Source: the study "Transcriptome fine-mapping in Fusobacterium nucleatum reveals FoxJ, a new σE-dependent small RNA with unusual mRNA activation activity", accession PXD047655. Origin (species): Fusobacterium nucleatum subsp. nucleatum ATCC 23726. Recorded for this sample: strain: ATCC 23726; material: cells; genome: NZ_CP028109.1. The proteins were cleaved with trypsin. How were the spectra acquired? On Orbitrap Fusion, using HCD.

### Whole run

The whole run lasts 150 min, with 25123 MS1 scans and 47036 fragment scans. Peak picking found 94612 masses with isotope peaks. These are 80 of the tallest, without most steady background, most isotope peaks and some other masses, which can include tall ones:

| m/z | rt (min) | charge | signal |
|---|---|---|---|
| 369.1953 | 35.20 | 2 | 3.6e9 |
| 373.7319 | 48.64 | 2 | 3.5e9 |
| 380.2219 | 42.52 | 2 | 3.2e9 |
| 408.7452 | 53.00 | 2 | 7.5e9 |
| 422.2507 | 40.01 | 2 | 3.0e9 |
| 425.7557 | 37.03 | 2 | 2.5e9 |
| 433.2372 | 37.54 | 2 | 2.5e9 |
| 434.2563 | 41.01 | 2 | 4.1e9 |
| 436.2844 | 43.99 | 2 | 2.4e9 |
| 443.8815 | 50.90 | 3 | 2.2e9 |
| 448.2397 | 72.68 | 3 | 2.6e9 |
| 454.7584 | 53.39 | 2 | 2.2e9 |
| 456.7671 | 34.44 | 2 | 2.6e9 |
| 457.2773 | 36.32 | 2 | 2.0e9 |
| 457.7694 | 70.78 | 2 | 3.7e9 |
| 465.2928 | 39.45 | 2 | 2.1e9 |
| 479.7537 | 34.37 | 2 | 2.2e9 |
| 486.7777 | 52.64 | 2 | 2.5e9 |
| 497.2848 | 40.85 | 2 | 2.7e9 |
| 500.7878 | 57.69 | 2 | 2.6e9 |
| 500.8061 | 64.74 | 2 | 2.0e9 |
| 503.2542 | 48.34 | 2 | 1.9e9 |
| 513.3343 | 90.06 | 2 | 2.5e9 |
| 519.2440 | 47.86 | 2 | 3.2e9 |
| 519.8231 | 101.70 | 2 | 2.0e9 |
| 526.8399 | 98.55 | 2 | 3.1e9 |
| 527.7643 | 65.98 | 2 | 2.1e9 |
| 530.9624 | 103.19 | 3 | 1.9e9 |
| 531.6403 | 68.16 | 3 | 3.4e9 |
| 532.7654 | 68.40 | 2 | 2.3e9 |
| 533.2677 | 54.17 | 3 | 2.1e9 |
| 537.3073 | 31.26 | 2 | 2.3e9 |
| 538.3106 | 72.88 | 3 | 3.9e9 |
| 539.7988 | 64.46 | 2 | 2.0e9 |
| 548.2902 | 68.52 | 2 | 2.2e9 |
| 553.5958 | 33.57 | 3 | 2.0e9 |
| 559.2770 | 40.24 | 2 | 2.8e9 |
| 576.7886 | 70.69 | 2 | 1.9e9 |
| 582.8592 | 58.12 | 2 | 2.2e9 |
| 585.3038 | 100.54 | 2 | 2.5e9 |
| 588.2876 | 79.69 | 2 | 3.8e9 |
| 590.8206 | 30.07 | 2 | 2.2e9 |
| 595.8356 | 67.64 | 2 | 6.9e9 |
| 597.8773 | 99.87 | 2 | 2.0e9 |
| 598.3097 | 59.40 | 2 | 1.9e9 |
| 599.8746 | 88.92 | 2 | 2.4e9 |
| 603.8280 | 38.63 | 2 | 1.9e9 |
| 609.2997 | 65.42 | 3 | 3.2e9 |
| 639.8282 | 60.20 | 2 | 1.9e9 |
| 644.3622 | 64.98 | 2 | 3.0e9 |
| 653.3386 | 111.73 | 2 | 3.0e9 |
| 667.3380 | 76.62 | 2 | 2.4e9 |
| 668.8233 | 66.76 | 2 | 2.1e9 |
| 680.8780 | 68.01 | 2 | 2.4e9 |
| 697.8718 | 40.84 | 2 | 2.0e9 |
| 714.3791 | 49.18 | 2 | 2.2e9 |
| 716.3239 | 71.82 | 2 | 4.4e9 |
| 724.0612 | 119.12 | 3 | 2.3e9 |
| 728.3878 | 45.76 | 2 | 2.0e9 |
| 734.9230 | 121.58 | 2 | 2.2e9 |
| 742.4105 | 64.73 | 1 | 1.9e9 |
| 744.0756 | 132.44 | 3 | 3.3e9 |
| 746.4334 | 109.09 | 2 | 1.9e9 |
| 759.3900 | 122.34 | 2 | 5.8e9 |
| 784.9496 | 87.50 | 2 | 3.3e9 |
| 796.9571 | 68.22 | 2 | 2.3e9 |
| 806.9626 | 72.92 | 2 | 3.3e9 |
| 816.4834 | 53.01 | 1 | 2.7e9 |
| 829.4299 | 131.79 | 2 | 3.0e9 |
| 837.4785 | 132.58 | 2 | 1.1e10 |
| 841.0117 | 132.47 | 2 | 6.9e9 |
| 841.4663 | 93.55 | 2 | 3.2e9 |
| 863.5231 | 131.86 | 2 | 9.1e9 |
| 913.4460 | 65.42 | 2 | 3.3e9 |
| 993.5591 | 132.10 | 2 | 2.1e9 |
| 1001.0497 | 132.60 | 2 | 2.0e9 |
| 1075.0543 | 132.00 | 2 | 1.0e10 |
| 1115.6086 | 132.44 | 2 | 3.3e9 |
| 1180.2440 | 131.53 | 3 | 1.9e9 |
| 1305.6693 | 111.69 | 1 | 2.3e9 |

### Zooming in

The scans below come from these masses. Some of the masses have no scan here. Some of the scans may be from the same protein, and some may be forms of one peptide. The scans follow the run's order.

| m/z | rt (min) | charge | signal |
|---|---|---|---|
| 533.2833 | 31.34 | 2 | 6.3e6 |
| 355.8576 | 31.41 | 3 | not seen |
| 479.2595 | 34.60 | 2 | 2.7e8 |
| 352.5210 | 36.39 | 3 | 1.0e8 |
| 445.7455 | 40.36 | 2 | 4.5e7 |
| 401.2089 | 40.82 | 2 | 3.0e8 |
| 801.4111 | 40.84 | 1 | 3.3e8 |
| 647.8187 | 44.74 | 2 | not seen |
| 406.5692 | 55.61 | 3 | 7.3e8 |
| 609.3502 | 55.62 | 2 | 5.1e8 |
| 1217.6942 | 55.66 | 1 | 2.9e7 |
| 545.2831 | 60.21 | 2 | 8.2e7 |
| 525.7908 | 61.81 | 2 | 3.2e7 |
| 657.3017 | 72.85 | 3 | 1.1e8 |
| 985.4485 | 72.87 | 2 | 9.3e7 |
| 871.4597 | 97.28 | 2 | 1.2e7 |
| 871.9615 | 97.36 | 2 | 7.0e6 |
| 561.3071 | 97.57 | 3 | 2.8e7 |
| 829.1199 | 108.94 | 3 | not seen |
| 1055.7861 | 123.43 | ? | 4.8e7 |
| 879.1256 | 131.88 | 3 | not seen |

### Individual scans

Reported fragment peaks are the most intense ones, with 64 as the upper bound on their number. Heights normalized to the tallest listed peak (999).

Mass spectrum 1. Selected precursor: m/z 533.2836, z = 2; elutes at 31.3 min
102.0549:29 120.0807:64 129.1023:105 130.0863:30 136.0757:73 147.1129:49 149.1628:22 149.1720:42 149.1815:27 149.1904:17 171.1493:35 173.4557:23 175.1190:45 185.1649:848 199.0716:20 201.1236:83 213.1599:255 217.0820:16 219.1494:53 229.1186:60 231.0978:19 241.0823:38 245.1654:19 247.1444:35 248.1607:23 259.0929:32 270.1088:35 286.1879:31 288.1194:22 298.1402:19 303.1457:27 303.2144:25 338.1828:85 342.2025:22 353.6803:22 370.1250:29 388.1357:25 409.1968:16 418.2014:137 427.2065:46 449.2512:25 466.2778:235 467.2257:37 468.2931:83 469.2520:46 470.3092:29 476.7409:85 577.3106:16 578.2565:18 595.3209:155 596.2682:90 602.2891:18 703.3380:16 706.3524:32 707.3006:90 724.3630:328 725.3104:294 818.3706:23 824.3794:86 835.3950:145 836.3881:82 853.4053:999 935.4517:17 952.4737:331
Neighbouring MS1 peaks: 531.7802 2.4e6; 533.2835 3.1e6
Match: IVEEEYRK
Match confidence: very strong, 99%
Source protein: Ethanolamine utilization protein EutA (eutA, D5RF39)
Fragment assignments:
- immonium E, 102.0549
- y1-18, 129.1023
- y1-17, 130.0863
- immonium Y, 136.0757
- y1, 147.1129
- a2, 185.1649
- int(VE-28), 201.1236
- b2, 213.1599
- int(VE), 229.1186
- int(EE-28), 231.0978
- int(EE-18), 241.0823
- int(EE), 259.0929
- y2-17, 286.1879
- y2, 303.2144
- b3, 342.2025
- y5-18^2, 353.6803
- int(EEE-18), 370.1250
- int(EEE), 388.1357
- y6-18^2, 418.2014
- y6^2, 427.2065
- y3-17, 449.2512
- y3, 466.2778
- y7^2, 476.7409
- y4-18, 577.3106
- int(EEYR), 578.2565
- y4, 595.3209
- y5-18, 706.3524
- y5, 724.3630
- y6-18, 835.3950
- y6, 853.4053
- y7-17, 935.4517
- y7, 952.4737

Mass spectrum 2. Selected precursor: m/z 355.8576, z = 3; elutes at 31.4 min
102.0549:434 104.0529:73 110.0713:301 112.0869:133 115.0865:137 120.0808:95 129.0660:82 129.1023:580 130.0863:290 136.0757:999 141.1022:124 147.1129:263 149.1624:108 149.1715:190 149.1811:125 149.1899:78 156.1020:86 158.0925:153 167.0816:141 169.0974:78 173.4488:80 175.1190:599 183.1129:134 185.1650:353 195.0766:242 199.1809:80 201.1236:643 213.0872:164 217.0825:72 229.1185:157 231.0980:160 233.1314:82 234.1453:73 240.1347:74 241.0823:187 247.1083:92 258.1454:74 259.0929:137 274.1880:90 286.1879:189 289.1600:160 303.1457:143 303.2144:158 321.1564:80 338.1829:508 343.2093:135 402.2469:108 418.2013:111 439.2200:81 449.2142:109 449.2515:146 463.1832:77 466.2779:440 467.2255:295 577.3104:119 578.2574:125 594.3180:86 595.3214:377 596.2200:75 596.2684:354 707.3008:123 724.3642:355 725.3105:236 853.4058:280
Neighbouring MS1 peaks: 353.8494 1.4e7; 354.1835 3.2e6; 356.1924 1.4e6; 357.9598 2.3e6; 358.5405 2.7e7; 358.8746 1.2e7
Match: KIVEEEYR
Match confidence: strong, 90%
Fragment assignments:
- immonium E, 102.0549
- immonium R-17, 112.0869
- immonium Y, 136.0757
- y1-17, 158.0925
- y1, 175.1190
- y2-17, 321.1564
- y2, 338.1829
- y3-18, 449.2142
- y3, 467.2255
- y4-18, 578.2574
- y4, 596.2684
- y5-18, 707.3008
- y5, 725.3105

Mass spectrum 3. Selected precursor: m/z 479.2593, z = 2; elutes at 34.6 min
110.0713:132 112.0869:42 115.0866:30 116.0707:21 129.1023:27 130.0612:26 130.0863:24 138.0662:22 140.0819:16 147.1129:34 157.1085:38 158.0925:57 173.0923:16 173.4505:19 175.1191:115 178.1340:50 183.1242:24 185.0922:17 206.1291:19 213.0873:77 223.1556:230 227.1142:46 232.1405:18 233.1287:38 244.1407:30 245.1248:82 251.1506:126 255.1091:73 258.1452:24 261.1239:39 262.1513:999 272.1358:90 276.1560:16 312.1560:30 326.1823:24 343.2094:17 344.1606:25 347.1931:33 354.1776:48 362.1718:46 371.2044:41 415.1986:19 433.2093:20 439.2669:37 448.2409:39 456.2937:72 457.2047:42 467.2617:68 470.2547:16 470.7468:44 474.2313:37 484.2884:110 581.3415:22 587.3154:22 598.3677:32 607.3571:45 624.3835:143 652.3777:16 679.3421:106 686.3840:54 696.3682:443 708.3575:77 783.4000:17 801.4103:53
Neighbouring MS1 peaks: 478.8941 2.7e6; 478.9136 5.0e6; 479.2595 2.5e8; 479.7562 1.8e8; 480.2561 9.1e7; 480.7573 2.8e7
Match: RDVLPDSR
Match confidence: very strong, 99%
Source protein: Small ribosomal subunit protein uS7 (rpsG, Q8RIM0)
Fragment assignments:
- immonium R-17, 112.0869
- y1-18, 157.1085
- y1-17, 158.0925
- y1, 175.1191
- int(PD-28), 185.0922
- int(PD), 213.0873
- a2, 244.1407
- y2-17, 245.1248
- b2-17, 255.1091
- y2, 262.1513
- b2, 272.1358
- a3, 343.2094
- b3-17, 354.1776
- b3, 371.2044
- a4, 456.2937
- y4-17, 457.2047
- b4-17, 467.2617
- prec-18^2, 470.2547
- prec-17^2, 470.7468
- y4, 474.2313
- b4, 484.2884
- b5, 581.3415
- y5, 587.3154
- b6-17, 679.3421
- y6, 686.3840
- b6, 696.3682
- b7, 783.4000
- y7, 801.4103

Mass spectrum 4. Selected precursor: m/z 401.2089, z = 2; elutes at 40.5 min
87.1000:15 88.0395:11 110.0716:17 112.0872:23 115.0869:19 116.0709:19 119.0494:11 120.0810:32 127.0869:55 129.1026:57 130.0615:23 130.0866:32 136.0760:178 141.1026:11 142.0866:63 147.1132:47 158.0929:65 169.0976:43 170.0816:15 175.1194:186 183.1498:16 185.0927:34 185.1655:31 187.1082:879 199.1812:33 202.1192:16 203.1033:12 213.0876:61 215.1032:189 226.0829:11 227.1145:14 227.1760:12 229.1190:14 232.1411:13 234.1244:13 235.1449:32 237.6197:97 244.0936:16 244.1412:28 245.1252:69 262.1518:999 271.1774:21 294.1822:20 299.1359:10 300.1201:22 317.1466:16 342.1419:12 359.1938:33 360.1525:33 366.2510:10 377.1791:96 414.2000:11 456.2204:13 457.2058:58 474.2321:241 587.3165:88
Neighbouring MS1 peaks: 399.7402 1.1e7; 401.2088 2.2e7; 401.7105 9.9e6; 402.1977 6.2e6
Compared with scan 3, this peptide measures about 156.10 Da lighter. The peaks in common include that scan's y1, y2, y4 and y5. Shifted by that mass: scan 3's b3 to 215.1032 (b2 here).
Match: DVLPDSR
Match confidence: very strong, 99%
Source protein: Small ribosomal subunit protein uS7 (rpsG, Q8RIM0)
Fragment assignments:
- a1, 88.0395
- immonium R-17, 112.0872
- y1-17, 158.0929
- y1, 175.1194
- int(PD-28), 185.0927
- a2, 187.1082
- int(PD), 213.0876
- b2, 215.1032
- y4^2, 237.6197
- y2-18, 244.1412
- y2-17, 245.1252
- y2, 262.1518
- int(PDS), 300.1201
- y3-17, 360.1525
- y3, 377.1791
- y4-18, 456.2204
- y4-17, 457.2058
- y4, 474.2321
- y5, 587.3165

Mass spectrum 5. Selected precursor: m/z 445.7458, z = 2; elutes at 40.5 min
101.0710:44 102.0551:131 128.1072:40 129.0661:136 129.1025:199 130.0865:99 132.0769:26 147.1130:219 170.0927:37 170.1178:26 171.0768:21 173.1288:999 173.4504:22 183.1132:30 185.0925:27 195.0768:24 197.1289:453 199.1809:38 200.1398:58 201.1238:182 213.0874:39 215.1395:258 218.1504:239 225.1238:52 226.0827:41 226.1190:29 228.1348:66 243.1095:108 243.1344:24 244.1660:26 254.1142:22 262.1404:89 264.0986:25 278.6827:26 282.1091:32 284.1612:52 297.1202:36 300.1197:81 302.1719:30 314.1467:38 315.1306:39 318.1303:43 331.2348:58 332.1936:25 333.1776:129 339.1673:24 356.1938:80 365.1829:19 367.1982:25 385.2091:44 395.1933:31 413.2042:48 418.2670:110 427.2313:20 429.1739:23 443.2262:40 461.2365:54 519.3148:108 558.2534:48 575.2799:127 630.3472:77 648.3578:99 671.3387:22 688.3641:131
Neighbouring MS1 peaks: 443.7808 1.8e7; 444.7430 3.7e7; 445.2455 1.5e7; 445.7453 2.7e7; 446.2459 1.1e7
Match: EIETSLAK
Match confidence: very strong, 99%
Source protein: Chaperone protein ClpB (clpB, Q8RHQ8)
Fragment assignments:
- a1, 102.0551
- y1-18, 129.1025
- y1-17, 130.0865
- y1, 147.1130
- y2-18, 200.1398
- y2-17, 201.1238
- a2, 215.1395
- y2, 218.1504
- b2-18, 225.1238
- b2, 243.1344
- int(TSL-18), 284.1612
- int(ETS-18), 300.1197
- int(TSL), 302.1719
- int(ETS), 318.1303
- y3, 331.2348
- y4, 418.2670
- y5, 519.3148
- y6-18, 630.3472
- y6, 648.3578
Probably co-isolated: SLLNQADK, charge 2, m/z 444.74; its peaks: y2 262.1404, y3 333.1776, y4 461.2365, y5 575.2799, y6 688.3641

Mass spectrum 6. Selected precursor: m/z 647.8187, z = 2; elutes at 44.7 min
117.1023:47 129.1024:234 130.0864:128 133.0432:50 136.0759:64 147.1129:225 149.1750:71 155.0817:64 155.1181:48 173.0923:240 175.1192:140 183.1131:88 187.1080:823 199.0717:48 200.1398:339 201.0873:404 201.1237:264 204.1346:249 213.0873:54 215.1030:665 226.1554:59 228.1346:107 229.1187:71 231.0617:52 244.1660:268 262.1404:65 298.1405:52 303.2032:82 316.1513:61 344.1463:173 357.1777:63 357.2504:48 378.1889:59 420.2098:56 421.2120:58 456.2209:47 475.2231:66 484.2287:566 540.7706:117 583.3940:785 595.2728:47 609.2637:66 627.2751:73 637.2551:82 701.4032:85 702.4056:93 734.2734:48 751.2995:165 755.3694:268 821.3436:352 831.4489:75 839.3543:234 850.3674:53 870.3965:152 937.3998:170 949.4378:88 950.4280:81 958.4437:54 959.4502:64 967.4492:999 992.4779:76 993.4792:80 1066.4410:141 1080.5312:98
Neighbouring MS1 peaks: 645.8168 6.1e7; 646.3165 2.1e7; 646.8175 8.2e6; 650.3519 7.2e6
Against scan 4, this peptide measures about 493.22 Da heavier. Recurring here: scan 4's b2. Moved by the same mass, divided by the ion's charge: scan 4's y2 to 755.3694 (y6 here), y3 to 870.3965 (y7 here), y4 to 967.4492 (y8 here), y4^2 to 484.2287 (y8^2 here), y5 to 1080.5312 (y9 here).
Match: DVLPDSRYSDK
Match confidence: very strong, 99%
Source protein: Small ribosomal subunit protein uS7 (rpsG, Q8RIM0)
Fragment assignments:
- y1-18, 129.1024
- y1-17, 130.0864
- immonium Y, 136.0759
- y1, 147.1129
- a2, 187.1080
- int(PD), 213.0873
- b2, 215.1030
- y2, 262.1404
- y6^2, 378.1889
- int(PDSR), 456.2209
- y8-18^2, 475.2231
- y8^2, 484.2287
- y9^2, 540.7706
- y6, 755.3694
- y7, 870.3965
- y8-18, 949.4378
- y8-17, 950.4280
- y8, 967.4492
- y9, 1080.5312
Probably co-isolated: NLESVNGNC(+57.02)MR, charge 2, m/z 647.29; its peaks: y1 175.1192, b2 228.1346, b3 357.1777, y5 637.2551, y6 751.2995, y7 850.3674, y8 937.3998, y9 1066.4410

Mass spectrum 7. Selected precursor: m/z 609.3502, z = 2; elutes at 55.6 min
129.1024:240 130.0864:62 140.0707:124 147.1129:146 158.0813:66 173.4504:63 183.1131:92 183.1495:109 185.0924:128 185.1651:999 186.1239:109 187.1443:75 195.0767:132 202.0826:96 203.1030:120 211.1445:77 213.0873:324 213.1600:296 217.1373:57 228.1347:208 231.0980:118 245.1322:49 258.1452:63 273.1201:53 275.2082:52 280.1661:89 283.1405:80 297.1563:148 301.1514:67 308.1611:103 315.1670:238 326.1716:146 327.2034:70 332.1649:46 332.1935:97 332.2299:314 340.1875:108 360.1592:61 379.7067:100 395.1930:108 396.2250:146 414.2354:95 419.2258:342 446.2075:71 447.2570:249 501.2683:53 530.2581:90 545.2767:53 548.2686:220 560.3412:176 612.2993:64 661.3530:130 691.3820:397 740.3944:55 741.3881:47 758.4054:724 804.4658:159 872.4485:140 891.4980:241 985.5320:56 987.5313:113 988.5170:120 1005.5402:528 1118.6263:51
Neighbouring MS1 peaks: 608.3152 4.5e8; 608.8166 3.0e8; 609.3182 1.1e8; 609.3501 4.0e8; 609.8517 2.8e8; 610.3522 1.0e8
Match: VINSIMLDGKK
Match confidence: very strong, 99%
Source protein: Small ribosomal subunit protein uS7 (rpsG, Q8RIM0)
Fragment assignments:
- y1-18, 129.1024
- y1-17, 130.0864
- y1, 147.1129
- a2, 185.1651
- int(GK), 186.1239
- int(NS), 202.0826
- b2, 213.1600
- int(IM-28), 217.1373
- int(IN), 228.1347
- int(IM), 245.1322
- y2, 275.2082
- int(INS-18), 297.1563
- int(DGK), 301.1514
- int(INS), 315.1670
- b3, 327.2034
- int(SIM), 332.1649
- y3, 332.2299
- int(MLD), 360.1592
- b4-18, 396.2250
- b4, 414.2354
- int(NSIM), 446.2075
- y4, 447.2570
- y5, 560.3412
- y6, 691.3820
- y7, 804.4658
- y8, 891.4980
- y9-18, 987.5313
- y9-17, 988.5170
- y9, 1005.5402
- y10, 1118.6263

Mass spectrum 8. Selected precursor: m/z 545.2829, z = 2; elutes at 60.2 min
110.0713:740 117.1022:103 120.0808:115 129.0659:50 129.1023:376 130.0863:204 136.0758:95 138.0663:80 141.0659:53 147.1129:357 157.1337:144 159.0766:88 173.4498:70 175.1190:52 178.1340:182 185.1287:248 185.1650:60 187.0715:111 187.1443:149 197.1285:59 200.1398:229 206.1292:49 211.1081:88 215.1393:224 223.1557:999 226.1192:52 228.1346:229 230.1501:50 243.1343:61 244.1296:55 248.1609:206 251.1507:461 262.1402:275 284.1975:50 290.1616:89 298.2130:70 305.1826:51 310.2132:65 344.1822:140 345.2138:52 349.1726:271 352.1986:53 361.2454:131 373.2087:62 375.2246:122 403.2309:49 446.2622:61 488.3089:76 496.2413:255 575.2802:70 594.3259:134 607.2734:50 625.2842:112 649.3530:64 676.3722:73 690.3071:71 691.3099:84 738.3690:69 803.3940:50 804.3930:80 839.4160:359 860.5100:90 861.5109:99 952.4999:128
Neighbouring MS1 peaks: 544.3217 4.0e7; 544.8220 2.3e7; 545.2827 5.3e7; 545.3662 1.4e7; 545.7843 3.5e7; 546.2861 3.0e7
Match: HITLEFSDK
Match confidence: very strong, 99%
Source protein: Chaperone protein ClpB (clpB, Q8RHQ8)
Fragment assignments:
- immonium H, 110.0713
- immonium F, 120.0808
- y1-18, 129.1023
- y1-17, 130.0863
- y1, 147.1129
- int(IT-28), 187.1443
- int(IT-18), 197.1285
- int(IT), 215.1393
- a2, 223.1557
- int(LE), 243.1343
- y2-18, 244.1296
- b2, 251.1507
- y2, 262.1402
- int(TLE), 344.1822
- y3, 349.1726
- b3, 352.1986
- y4, 496.2413
- b5, 594.3259
- y5-18, 607.2734
- y5, 625.2842
- y6, 738.3690
- y7, 839.4160
- y8, 952.4999
Probably co-isolated: LAVIDGDVER, charge 2, m/z 543.79; its peaks: y1 175.1190, b2 185.1287, b3 284.1975, y3 403.2309, y5 575.2802, y6 690.3071, y7 803.3940

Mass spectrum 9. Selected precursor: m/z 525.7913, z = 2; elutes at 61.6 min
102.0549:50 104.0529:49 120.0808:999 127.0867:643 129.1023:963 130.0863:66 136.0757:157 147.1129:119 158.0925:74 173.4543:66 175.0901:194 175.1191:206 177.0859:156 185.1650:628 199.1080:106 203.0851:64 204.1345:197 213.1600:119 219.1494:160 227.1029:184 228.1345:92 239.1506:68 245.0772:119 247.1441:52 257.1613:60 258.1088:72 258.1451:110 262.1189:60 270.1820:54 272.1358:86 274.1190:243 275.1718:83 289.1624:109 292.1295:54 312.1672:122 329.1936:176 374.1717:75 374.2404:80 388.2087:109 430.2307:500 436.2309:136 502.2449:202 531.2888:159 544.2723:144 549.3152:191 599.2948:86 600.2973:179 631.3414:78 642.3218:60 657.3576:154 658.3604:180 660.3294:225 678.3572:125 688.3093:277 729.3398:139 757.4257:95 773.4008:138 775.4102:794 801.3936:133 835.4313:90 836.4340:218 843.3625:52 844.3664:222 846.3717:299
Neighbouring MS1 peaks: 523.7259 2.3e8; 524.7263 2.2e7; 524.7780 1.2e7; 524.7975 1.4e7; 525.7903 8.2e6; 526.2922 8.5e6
Match: FKPEFLNR
Match confidence: very strong, 98%
Source protein: Chaperone protein ClpB (clpB, Q8RHQ8)
Fragment assignments:
- immonium E, 102.0549
- immonium F, 120.0808
- y1-17, 158.0925
- y1, 175.1191
- y2-17, 272.1358
- y2, 289.1624
- int(PEF), 374.1717
- y6^2, 388.2087
- y4, 549.3152
- y5, 678.3572
- y6, 775.4102
Probably co-isolated: VIGFGAEVQK, charge 2, m/z 524.30; its peaks: y1 147.1129, b2 213.1600, b3 270.1820, y2 275.1718, y3 374.2404, y6 631.3414, y8 835.4313

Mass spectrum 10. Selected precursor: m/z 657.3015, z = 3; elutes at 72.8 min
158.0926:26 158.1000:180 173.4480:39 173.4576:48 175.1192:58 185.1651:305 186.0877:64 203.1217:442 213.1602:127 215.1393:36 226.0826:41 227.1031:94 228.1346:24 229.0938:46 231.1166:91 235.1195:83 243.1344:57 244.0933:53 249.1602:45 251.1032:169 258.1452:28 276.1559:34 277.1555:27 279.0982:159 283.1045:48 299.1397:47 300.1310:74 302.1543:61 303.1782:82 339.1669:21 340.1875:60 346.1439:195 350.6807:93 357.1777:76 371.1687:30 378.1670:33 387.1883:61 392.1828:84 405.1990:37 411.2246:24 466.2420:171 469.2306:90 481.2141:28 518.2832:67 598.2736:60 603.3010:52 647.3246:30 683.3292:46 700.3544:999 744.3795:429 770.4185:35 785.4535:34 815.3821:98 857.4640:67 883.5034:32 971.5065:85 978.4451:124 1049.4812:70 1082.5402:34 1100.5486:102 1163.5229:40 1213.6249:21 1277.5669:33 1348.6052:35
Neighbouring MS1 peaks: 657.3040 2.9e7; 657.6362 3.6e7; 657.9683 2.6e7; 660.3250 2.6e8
Match: MVDYLANNAYDPHYGAR
Match confidence: very strong, 99%
Source protein: Chaperone protein ClpB (clpB, Q8RHQ8)
Fragment assignments:
- y1-17, 158.0926
- y1, 175.1192
- int(AN), 186.0877
- a2, 203.1217
- int(NN), 229.0938
- b2, 231.1166
- int(PH), 235.1195
- int(YL-28), 249.1602
- int(DY-28), 251.1032
- int(YL), 277.1555
- int(DY), 279.0982
- int(ANN), 300.1310
- y5^2, 302.1543
- y3, 303.1782
- b3, 346.1439
- y6^2, 350.6807
- int(ANNA), 371.1687
- int(VDY), 378.1670
- int(DYL), 392.1828
- y4, 466.2420
- y8-17^2, 481.2141
- y5, 603.3010
- y6-17, 683.3292
- y6, 700.3544
- y7, 815.3821
- y8, 978.4451
- y9, 1049.4812
- y10, 1163.5229
- y11, 1277.5669
- y12, 1348.6052

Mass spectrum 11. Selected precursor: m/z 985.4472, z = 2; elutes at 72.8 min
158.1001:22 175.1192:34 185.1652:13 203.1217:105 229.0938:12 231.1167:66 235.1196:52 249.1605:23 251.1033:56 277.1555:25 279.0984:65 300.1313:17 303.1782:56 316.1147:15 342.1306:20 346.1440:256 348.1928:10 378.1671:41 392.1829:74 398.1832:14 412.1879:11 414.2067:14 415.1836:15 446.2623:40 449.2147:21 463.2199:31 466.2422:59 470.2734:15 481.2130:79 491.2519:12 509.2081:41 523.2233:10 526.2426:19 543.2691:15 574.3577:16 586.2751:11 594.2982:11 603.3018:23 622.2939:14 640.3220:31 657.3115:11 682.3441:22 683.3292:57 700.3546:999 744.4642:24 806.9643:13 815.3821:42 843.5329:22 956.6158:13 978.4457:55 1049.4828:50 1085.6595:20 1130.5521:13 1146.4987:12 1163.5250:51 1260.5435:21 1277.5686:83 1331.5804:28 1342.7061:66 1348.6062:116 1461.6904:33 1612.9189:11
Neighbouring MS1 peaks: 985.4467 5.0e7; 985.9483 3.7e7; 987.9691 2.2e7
Same neutral mass as scan 10, at another charge and at about the same time. Recurring here: that scan's y5, y6, y7, y8, y9, y10, y11 and y12.
Match: MVDYLANNAYDPHYGAR
Match confidence: very strong, 99%
Source protein: Chaperone protein ClpB (clpB, Q8RHQ8)
Fragment assignments:
- y1, 175.1192
- a2, 203.1217
- int(NN), 229.0938
- b2, 231.1167
- int(PH), 235.1196
- int(YL-28), 249.1605
- int(DY-28), 251.1033
- int(YL), 277.1555
- int(DY), 279.0984
- int(ANN), 300.1313
- y3, 303.1782
- b3, 346.1440
- int(YLA), 348.1928
- int(VDY), 378.1671
- int(DYL), 392.1829
- int(PHY), 398.1832
- y4-17, 449.2147
- int(DYLA), 463.2199
- y4, 466.2422
- y8-17^2, 481.2130
- int(VDYL), 491.2519
- b4, 509.2081
- int(PHYGA), 526.2426
- y5-17, 586.2751
- a5, 594.2982
- y5, 603.3018
- b5, 622.2939
- y6-17, 683.3292
- y6, 700.3546
- y7, 815.3821
- y8, 978.4457
- y9, 1049.4828
- y10-17, 1146.4987
- y10, 1163.5250
- y11-17, 1260.5435
- y11, 1277.5686
- y12-17, 1331.5804
- y12, 1348.6062
- y13, 1461.6904

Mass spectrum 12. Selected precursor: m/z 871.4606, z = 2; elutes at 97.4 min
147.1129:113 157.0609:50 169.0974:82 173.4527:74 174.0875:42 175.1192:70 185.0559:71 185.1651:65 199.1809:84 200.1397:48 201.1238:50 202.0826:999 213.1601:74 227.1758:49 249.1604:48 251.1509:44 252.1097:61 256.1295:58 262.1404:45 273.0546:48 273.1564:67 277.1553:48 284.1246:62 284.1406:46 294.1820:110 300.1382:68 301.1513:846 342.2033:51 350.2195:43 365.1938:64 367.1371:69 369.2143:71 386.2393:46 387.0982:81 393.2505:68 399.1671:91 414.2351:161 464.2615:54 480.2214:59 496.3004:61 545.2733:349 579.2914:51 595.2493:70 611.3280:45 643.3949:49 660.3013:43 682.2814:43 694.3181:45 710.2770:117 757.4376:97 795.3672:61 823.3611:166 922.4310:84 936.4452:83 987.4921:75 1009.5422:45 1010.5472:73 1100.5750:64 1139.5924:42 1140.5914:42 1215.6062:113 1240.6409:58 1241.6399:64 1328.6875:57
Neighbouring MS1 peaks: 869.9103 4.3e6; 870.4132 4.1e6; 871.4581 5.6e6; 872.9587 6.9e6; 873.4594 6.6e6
Match: SNVLIDLDNDHIVFK
Match confidence: very strong, 99%
Source protein: Chaperone protein ClpB (clpB, Q8RHQ8) (or a close relative)
Fragment assignments:
- y1, 147.1129
- a2, 174.0875
- b2-17, 185.0559
- int(VL-28), 185.1651
- int(LI-28), 199.1809
- b2, 202.0826
- int(VL), 213.1601
- int(LI), 227.1758
- int(HI), 251.1509
- a3, 273.1564
- y2-17, 277.1553
- b3-17, 284.1246
- y2, 294.1820
- b3, 301.1513
- int(LID), 342.2033
- int(HIV), 350.2195
- int(NDH), 367.1371
- a4, 386.2393
- y3, 393.2505
- b4, 414.2351
- int(NDHI), 480.2214
- y5, 643.3949
- y8, 987.4921
- y9, 1100.5750
- y10, 1215.6062
- y11, 1328.6875

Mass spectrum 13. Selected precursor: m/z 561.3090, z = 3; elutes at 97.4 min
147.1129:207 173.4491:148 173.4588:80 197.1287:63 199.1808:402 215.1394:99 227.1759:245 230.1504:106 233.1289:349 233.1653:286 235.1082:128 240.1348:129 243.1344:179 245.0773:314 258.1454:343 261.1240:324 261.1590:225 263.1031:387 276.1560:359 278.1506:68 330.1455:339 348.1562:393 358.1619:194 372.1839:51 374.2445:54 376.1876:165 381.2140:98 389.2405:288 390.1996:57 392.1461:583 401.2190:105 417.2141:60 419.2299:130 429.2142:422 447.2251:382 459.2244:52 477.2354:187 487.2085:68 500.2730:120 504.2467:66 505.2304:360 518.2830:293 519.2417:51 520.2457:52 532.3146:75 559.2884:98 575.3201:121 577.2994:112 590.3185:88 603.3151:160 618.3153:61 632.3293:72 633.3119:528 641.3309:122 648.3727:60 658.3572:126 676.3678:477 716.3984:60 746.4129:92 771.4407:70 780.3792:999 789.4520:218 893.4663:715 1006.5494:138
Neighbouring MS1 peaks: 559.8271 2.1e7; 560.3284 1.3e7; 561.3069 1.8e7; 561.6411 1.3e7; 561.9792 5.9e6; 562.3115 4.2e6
Match: TKPYSVILFDEIEK
Match confidence: very strong, 99%
Source protein: Chaperone protein ClpB (clpB, Q8RHQ8)
Fragment assignments:
- y1, 147.1129
- b2, 230.1504
- y2-18, 258.1454
- y2, 276.1560
- int(PYS-18), 330.1455
- int(PYS), 348.1562
- int(DEI), 358.1619
- int(ILF), 374.2445
- int(LFD), 376.1876
- y3, 389.2405
- int(FDE), 392.1461
- int(PYSV), 447.2251
- y4-18, 500.2730
- int(LFDE), 505.2304
- y4, 518.2830
- b5-18, 559.2884
- b5, 577.2994
- y5, 633.3119
- a6, 648.3727
- b6-18, 658.3572
- b6, 676.3678
- b7-18, 771.4407
- y6, 780.3792
- b7, 789.4520
- y7, 893.4663
- y8, 1006.5494

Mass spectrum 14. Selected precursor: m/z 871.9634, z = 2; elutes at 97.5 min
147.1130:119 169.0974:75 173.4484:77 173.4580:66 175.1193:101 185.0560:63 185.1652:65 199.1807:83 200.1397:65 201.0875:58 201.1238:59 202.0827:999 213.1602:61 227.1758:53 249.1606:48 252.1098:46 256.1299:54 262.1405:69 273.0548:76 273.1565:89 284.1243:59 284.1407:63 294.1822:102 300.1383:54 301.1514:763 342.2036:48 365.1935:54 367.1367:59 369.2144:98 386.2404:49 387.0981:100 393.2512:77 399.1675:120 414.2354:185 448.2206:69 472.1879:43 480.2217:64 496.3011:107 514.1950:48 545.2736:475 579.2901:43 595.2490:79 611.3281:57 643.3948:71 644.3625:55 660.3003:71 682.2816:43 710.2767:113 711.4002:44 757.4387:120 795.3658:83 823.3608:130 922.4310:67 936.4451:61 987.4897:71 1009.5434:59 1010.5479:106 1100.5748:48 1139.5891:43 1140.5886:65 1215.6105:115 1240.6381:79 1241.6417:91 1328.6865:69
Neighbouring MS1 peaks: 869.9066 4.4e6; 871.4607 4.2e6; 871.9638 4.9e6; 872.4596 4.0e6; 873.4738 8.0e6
Match: SNVLIDLDNDHIVFK selected as M+1
Match confidence: very strong, 98%
Source protein: Chaperone protein ClpB (clpB, Q8RHQ8) (or a close relative)
Fragment assignments:
- y1, 147.1130
- b2-17, 185.0560
- int(VL-28), 185.1652
- int(LI-28), 199.1807
- b2, 202.0827
- int(VL), 213.1602
- int(LI), 227.1758
- a3, 273.1565
- b3-17, 284.1243
- y2, 294.1822
- b3, 301.1514
- int(LID), 342.2036
- int(NDH), 367.1367
- a4, 386.2404
- y3, 393.2512
- b4, 414.2354
- int(NDHI), 480.2217
- y5, 643.3948
- y8, 987.4897
- y9, 1100.5748
- y10, 1215.6105
- y11, 1328.6865

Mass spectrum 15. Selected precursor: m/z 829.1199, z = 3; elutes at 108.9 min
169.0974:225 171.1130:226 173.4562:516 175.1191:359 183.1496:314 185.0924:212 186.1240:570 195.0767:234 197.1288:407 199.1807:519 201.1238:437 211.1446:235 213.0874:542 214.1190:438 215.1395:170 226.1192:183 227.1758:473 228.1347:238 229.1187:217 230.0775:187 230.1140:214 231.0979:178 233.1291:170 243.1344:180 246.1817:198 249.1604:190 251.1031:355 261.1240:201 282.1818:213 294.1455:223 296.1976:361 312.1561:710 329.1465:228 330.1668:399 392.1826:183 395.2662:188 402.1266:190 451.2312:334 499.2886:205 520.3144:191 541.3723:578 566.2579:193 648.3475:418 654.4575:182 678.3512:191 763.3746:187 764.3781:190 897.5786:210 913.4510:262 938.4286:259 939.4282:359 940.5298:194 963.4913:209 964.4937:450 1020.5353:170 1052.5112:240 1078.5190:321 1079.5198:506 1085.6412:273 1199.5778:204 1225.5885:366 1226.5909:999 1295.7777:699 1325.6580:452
Match: VNDGDYIDIGKPLGMGSVLPVVVK
Match confidence: strong, 90%
Source protein: Ethanolamine utilization protein EutA (eutA, D5RF39)
Fragment assignments:
- a2, 186.1240
- b2, 214.1190
- y2, 246.1817
- b3, 329.1465
- y5, 541.3723
- y6, 654.4575
- y9, 897.5786
- y11, 1085.6412
- y13, 1295.7777

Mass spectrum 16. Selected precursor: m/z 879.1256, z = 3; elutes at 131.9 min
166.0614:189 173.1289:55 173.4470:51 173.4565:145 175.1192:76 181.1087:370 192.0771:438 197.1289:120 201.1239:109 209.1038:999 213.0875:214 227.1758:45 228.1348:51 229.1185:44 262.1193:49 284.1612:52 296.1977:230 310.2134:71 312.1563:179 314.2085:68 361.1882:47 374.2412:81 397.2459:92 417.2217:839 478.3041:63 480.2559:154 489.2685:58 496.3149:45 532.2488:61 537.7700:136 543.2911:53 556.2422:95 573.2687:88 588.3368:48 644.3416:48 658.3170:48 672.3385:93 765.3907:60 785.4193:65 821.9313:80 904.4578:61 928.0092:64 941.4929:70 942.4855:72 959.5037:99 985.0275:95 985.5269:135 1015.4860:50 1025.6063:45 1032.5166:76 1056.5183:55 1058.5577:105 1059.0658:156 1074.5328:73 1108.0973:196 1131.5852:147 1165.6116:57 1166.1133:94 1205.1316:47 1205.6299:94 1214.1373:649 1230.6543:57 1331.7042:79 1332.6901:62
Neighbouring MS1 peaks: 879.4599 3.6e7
Match: AHPDVFNVLLQVLDDGRLTDGQGR
Match confidence: very strong, 99%
Source protein: Chaperone protein ClpB (clpB, Q8RHQ8)
Fragment assignments:
- y1, 175.1192
- a2, 181.1087
- b2, 209.1038
- int(PD), 213.0875
- int(LL), 227.1758
- int(QV), 228.1348
- int(LD), 229.1185
- int(FN), 262.1193
- int(PDV), 312.1563
- int(VFN), 361.1882
- y4, 417.2217
- y9^2, 480.2559
- y5, 532.2488
- y10^2, 537.7700
- int(PDVFN), 573.2687
- int(PDVFNV), 672.3385
- y14^2, 765.3907
- y15^2, 821.9313
- y17^2, 928.0092
- y9-18, 941.4929
- y9-17, 942.4855
- y9, 959.5037
- y18^2, 985.0275
- y18^2 iso1, 985.5269
- y10-18, 1056.5183
- y19^2, 1058.5577
- y19^2 iso1, 1059.0658
- y10, 1074.5328
- y20^2, 1108.0973
- y21^2, 1165.6116
- y21^2 iso1, 1166.1133
- y22-18^2, 1205.1316
- y22-17^2, 1205.6299
- y22^2, 1214.1373
Probably co-isolated: ISILTVVQNMAVDGVAK, charge 2, m/z 879.50; its peaks: b2 201.1239, b3 314.2085, y4 374.2412, y5 489.2685, y6 588.3368, y9 904.4578, y10 1032.5166, y11 1131.5852, y12 1230.6543, y13 1331.7042

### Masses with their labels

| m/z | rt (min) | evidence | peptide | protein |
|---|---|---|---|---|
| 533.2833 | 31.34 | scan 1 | IVEEEYRK | eutA |
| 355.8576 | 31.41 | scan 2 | KIVEEEYR | - |
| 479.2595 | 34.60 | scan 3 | RDVLPDSR | rpsG |
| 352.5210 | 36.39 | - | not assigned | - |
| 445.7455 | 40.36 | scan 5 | EIETSLAK | clpB |
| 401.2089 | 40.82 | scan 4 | DVLPDSR | rpsG |
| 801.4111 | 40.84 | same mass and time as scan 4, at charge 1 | DVLPDSR | rpsG |
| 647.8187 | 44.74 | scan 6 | DVLPDSRYSDK | rpsG |
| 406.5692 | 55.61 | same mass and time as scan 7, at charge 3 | VINSIMLDGKK | rpsG |
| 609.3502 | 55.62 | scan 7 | VINSIMLDGKK | rpsG |
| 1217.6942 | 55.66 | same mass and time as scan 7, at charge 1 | VINSIMLDGKK | rpsG |
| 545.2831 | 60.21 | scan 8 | HITLEFSDK | clpB |
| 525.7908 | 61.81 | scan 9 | FKPEFLNR | clpB |
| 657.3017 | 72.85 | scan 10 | MVDYLANNAYDPHYGAR | clpB |
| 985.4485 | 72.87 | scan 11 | MVDYLANNAYDPHYGAR | clpB |
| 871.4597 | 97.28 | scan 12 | SNVLIDLDNDHIVFK | clpB (or a close relative) |
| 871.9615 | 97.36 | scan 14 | SNVLIDLDNDHIVFK selected as M+1 | clpB (or a close relative) |
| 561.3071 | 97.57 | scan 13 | TKPYSVILFDEIEK | clpB |
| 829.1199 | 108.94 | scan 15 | VNDGDYIDIGKPLGMGSVLPVVVK | eutA |
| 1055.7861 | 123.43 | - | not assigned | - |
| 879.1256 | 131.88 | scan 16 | AHPDVFNVLLQVLDDGRLTDGQGR | clpB |

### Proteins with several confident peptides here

- Scans 1 and 15: 2 peptides of Ethanolamine utilization protein EutA (eutA, D5RF39). These scans cover residues 70-77 and 445-468 of its 476 residues.
- Scans 3, 4, 6 and 7: 4 peptides of Small ribosomal subunit protein uS7 (rpsG, Q8RIM0). These scans cover residues 10-21 and 26-36 of its 156 residues.
- Scans 5, 8, 9, 10, 11, 12, 13, 14 and 16: 7 peptides of Chaperone protein ClpB (clpB, Q8RHQ8). These scans cover residues 669-706, 748-755, 789-814, 823-830 and 841-855 of its 857 residues. 1 of the peptides could also come from a close relative.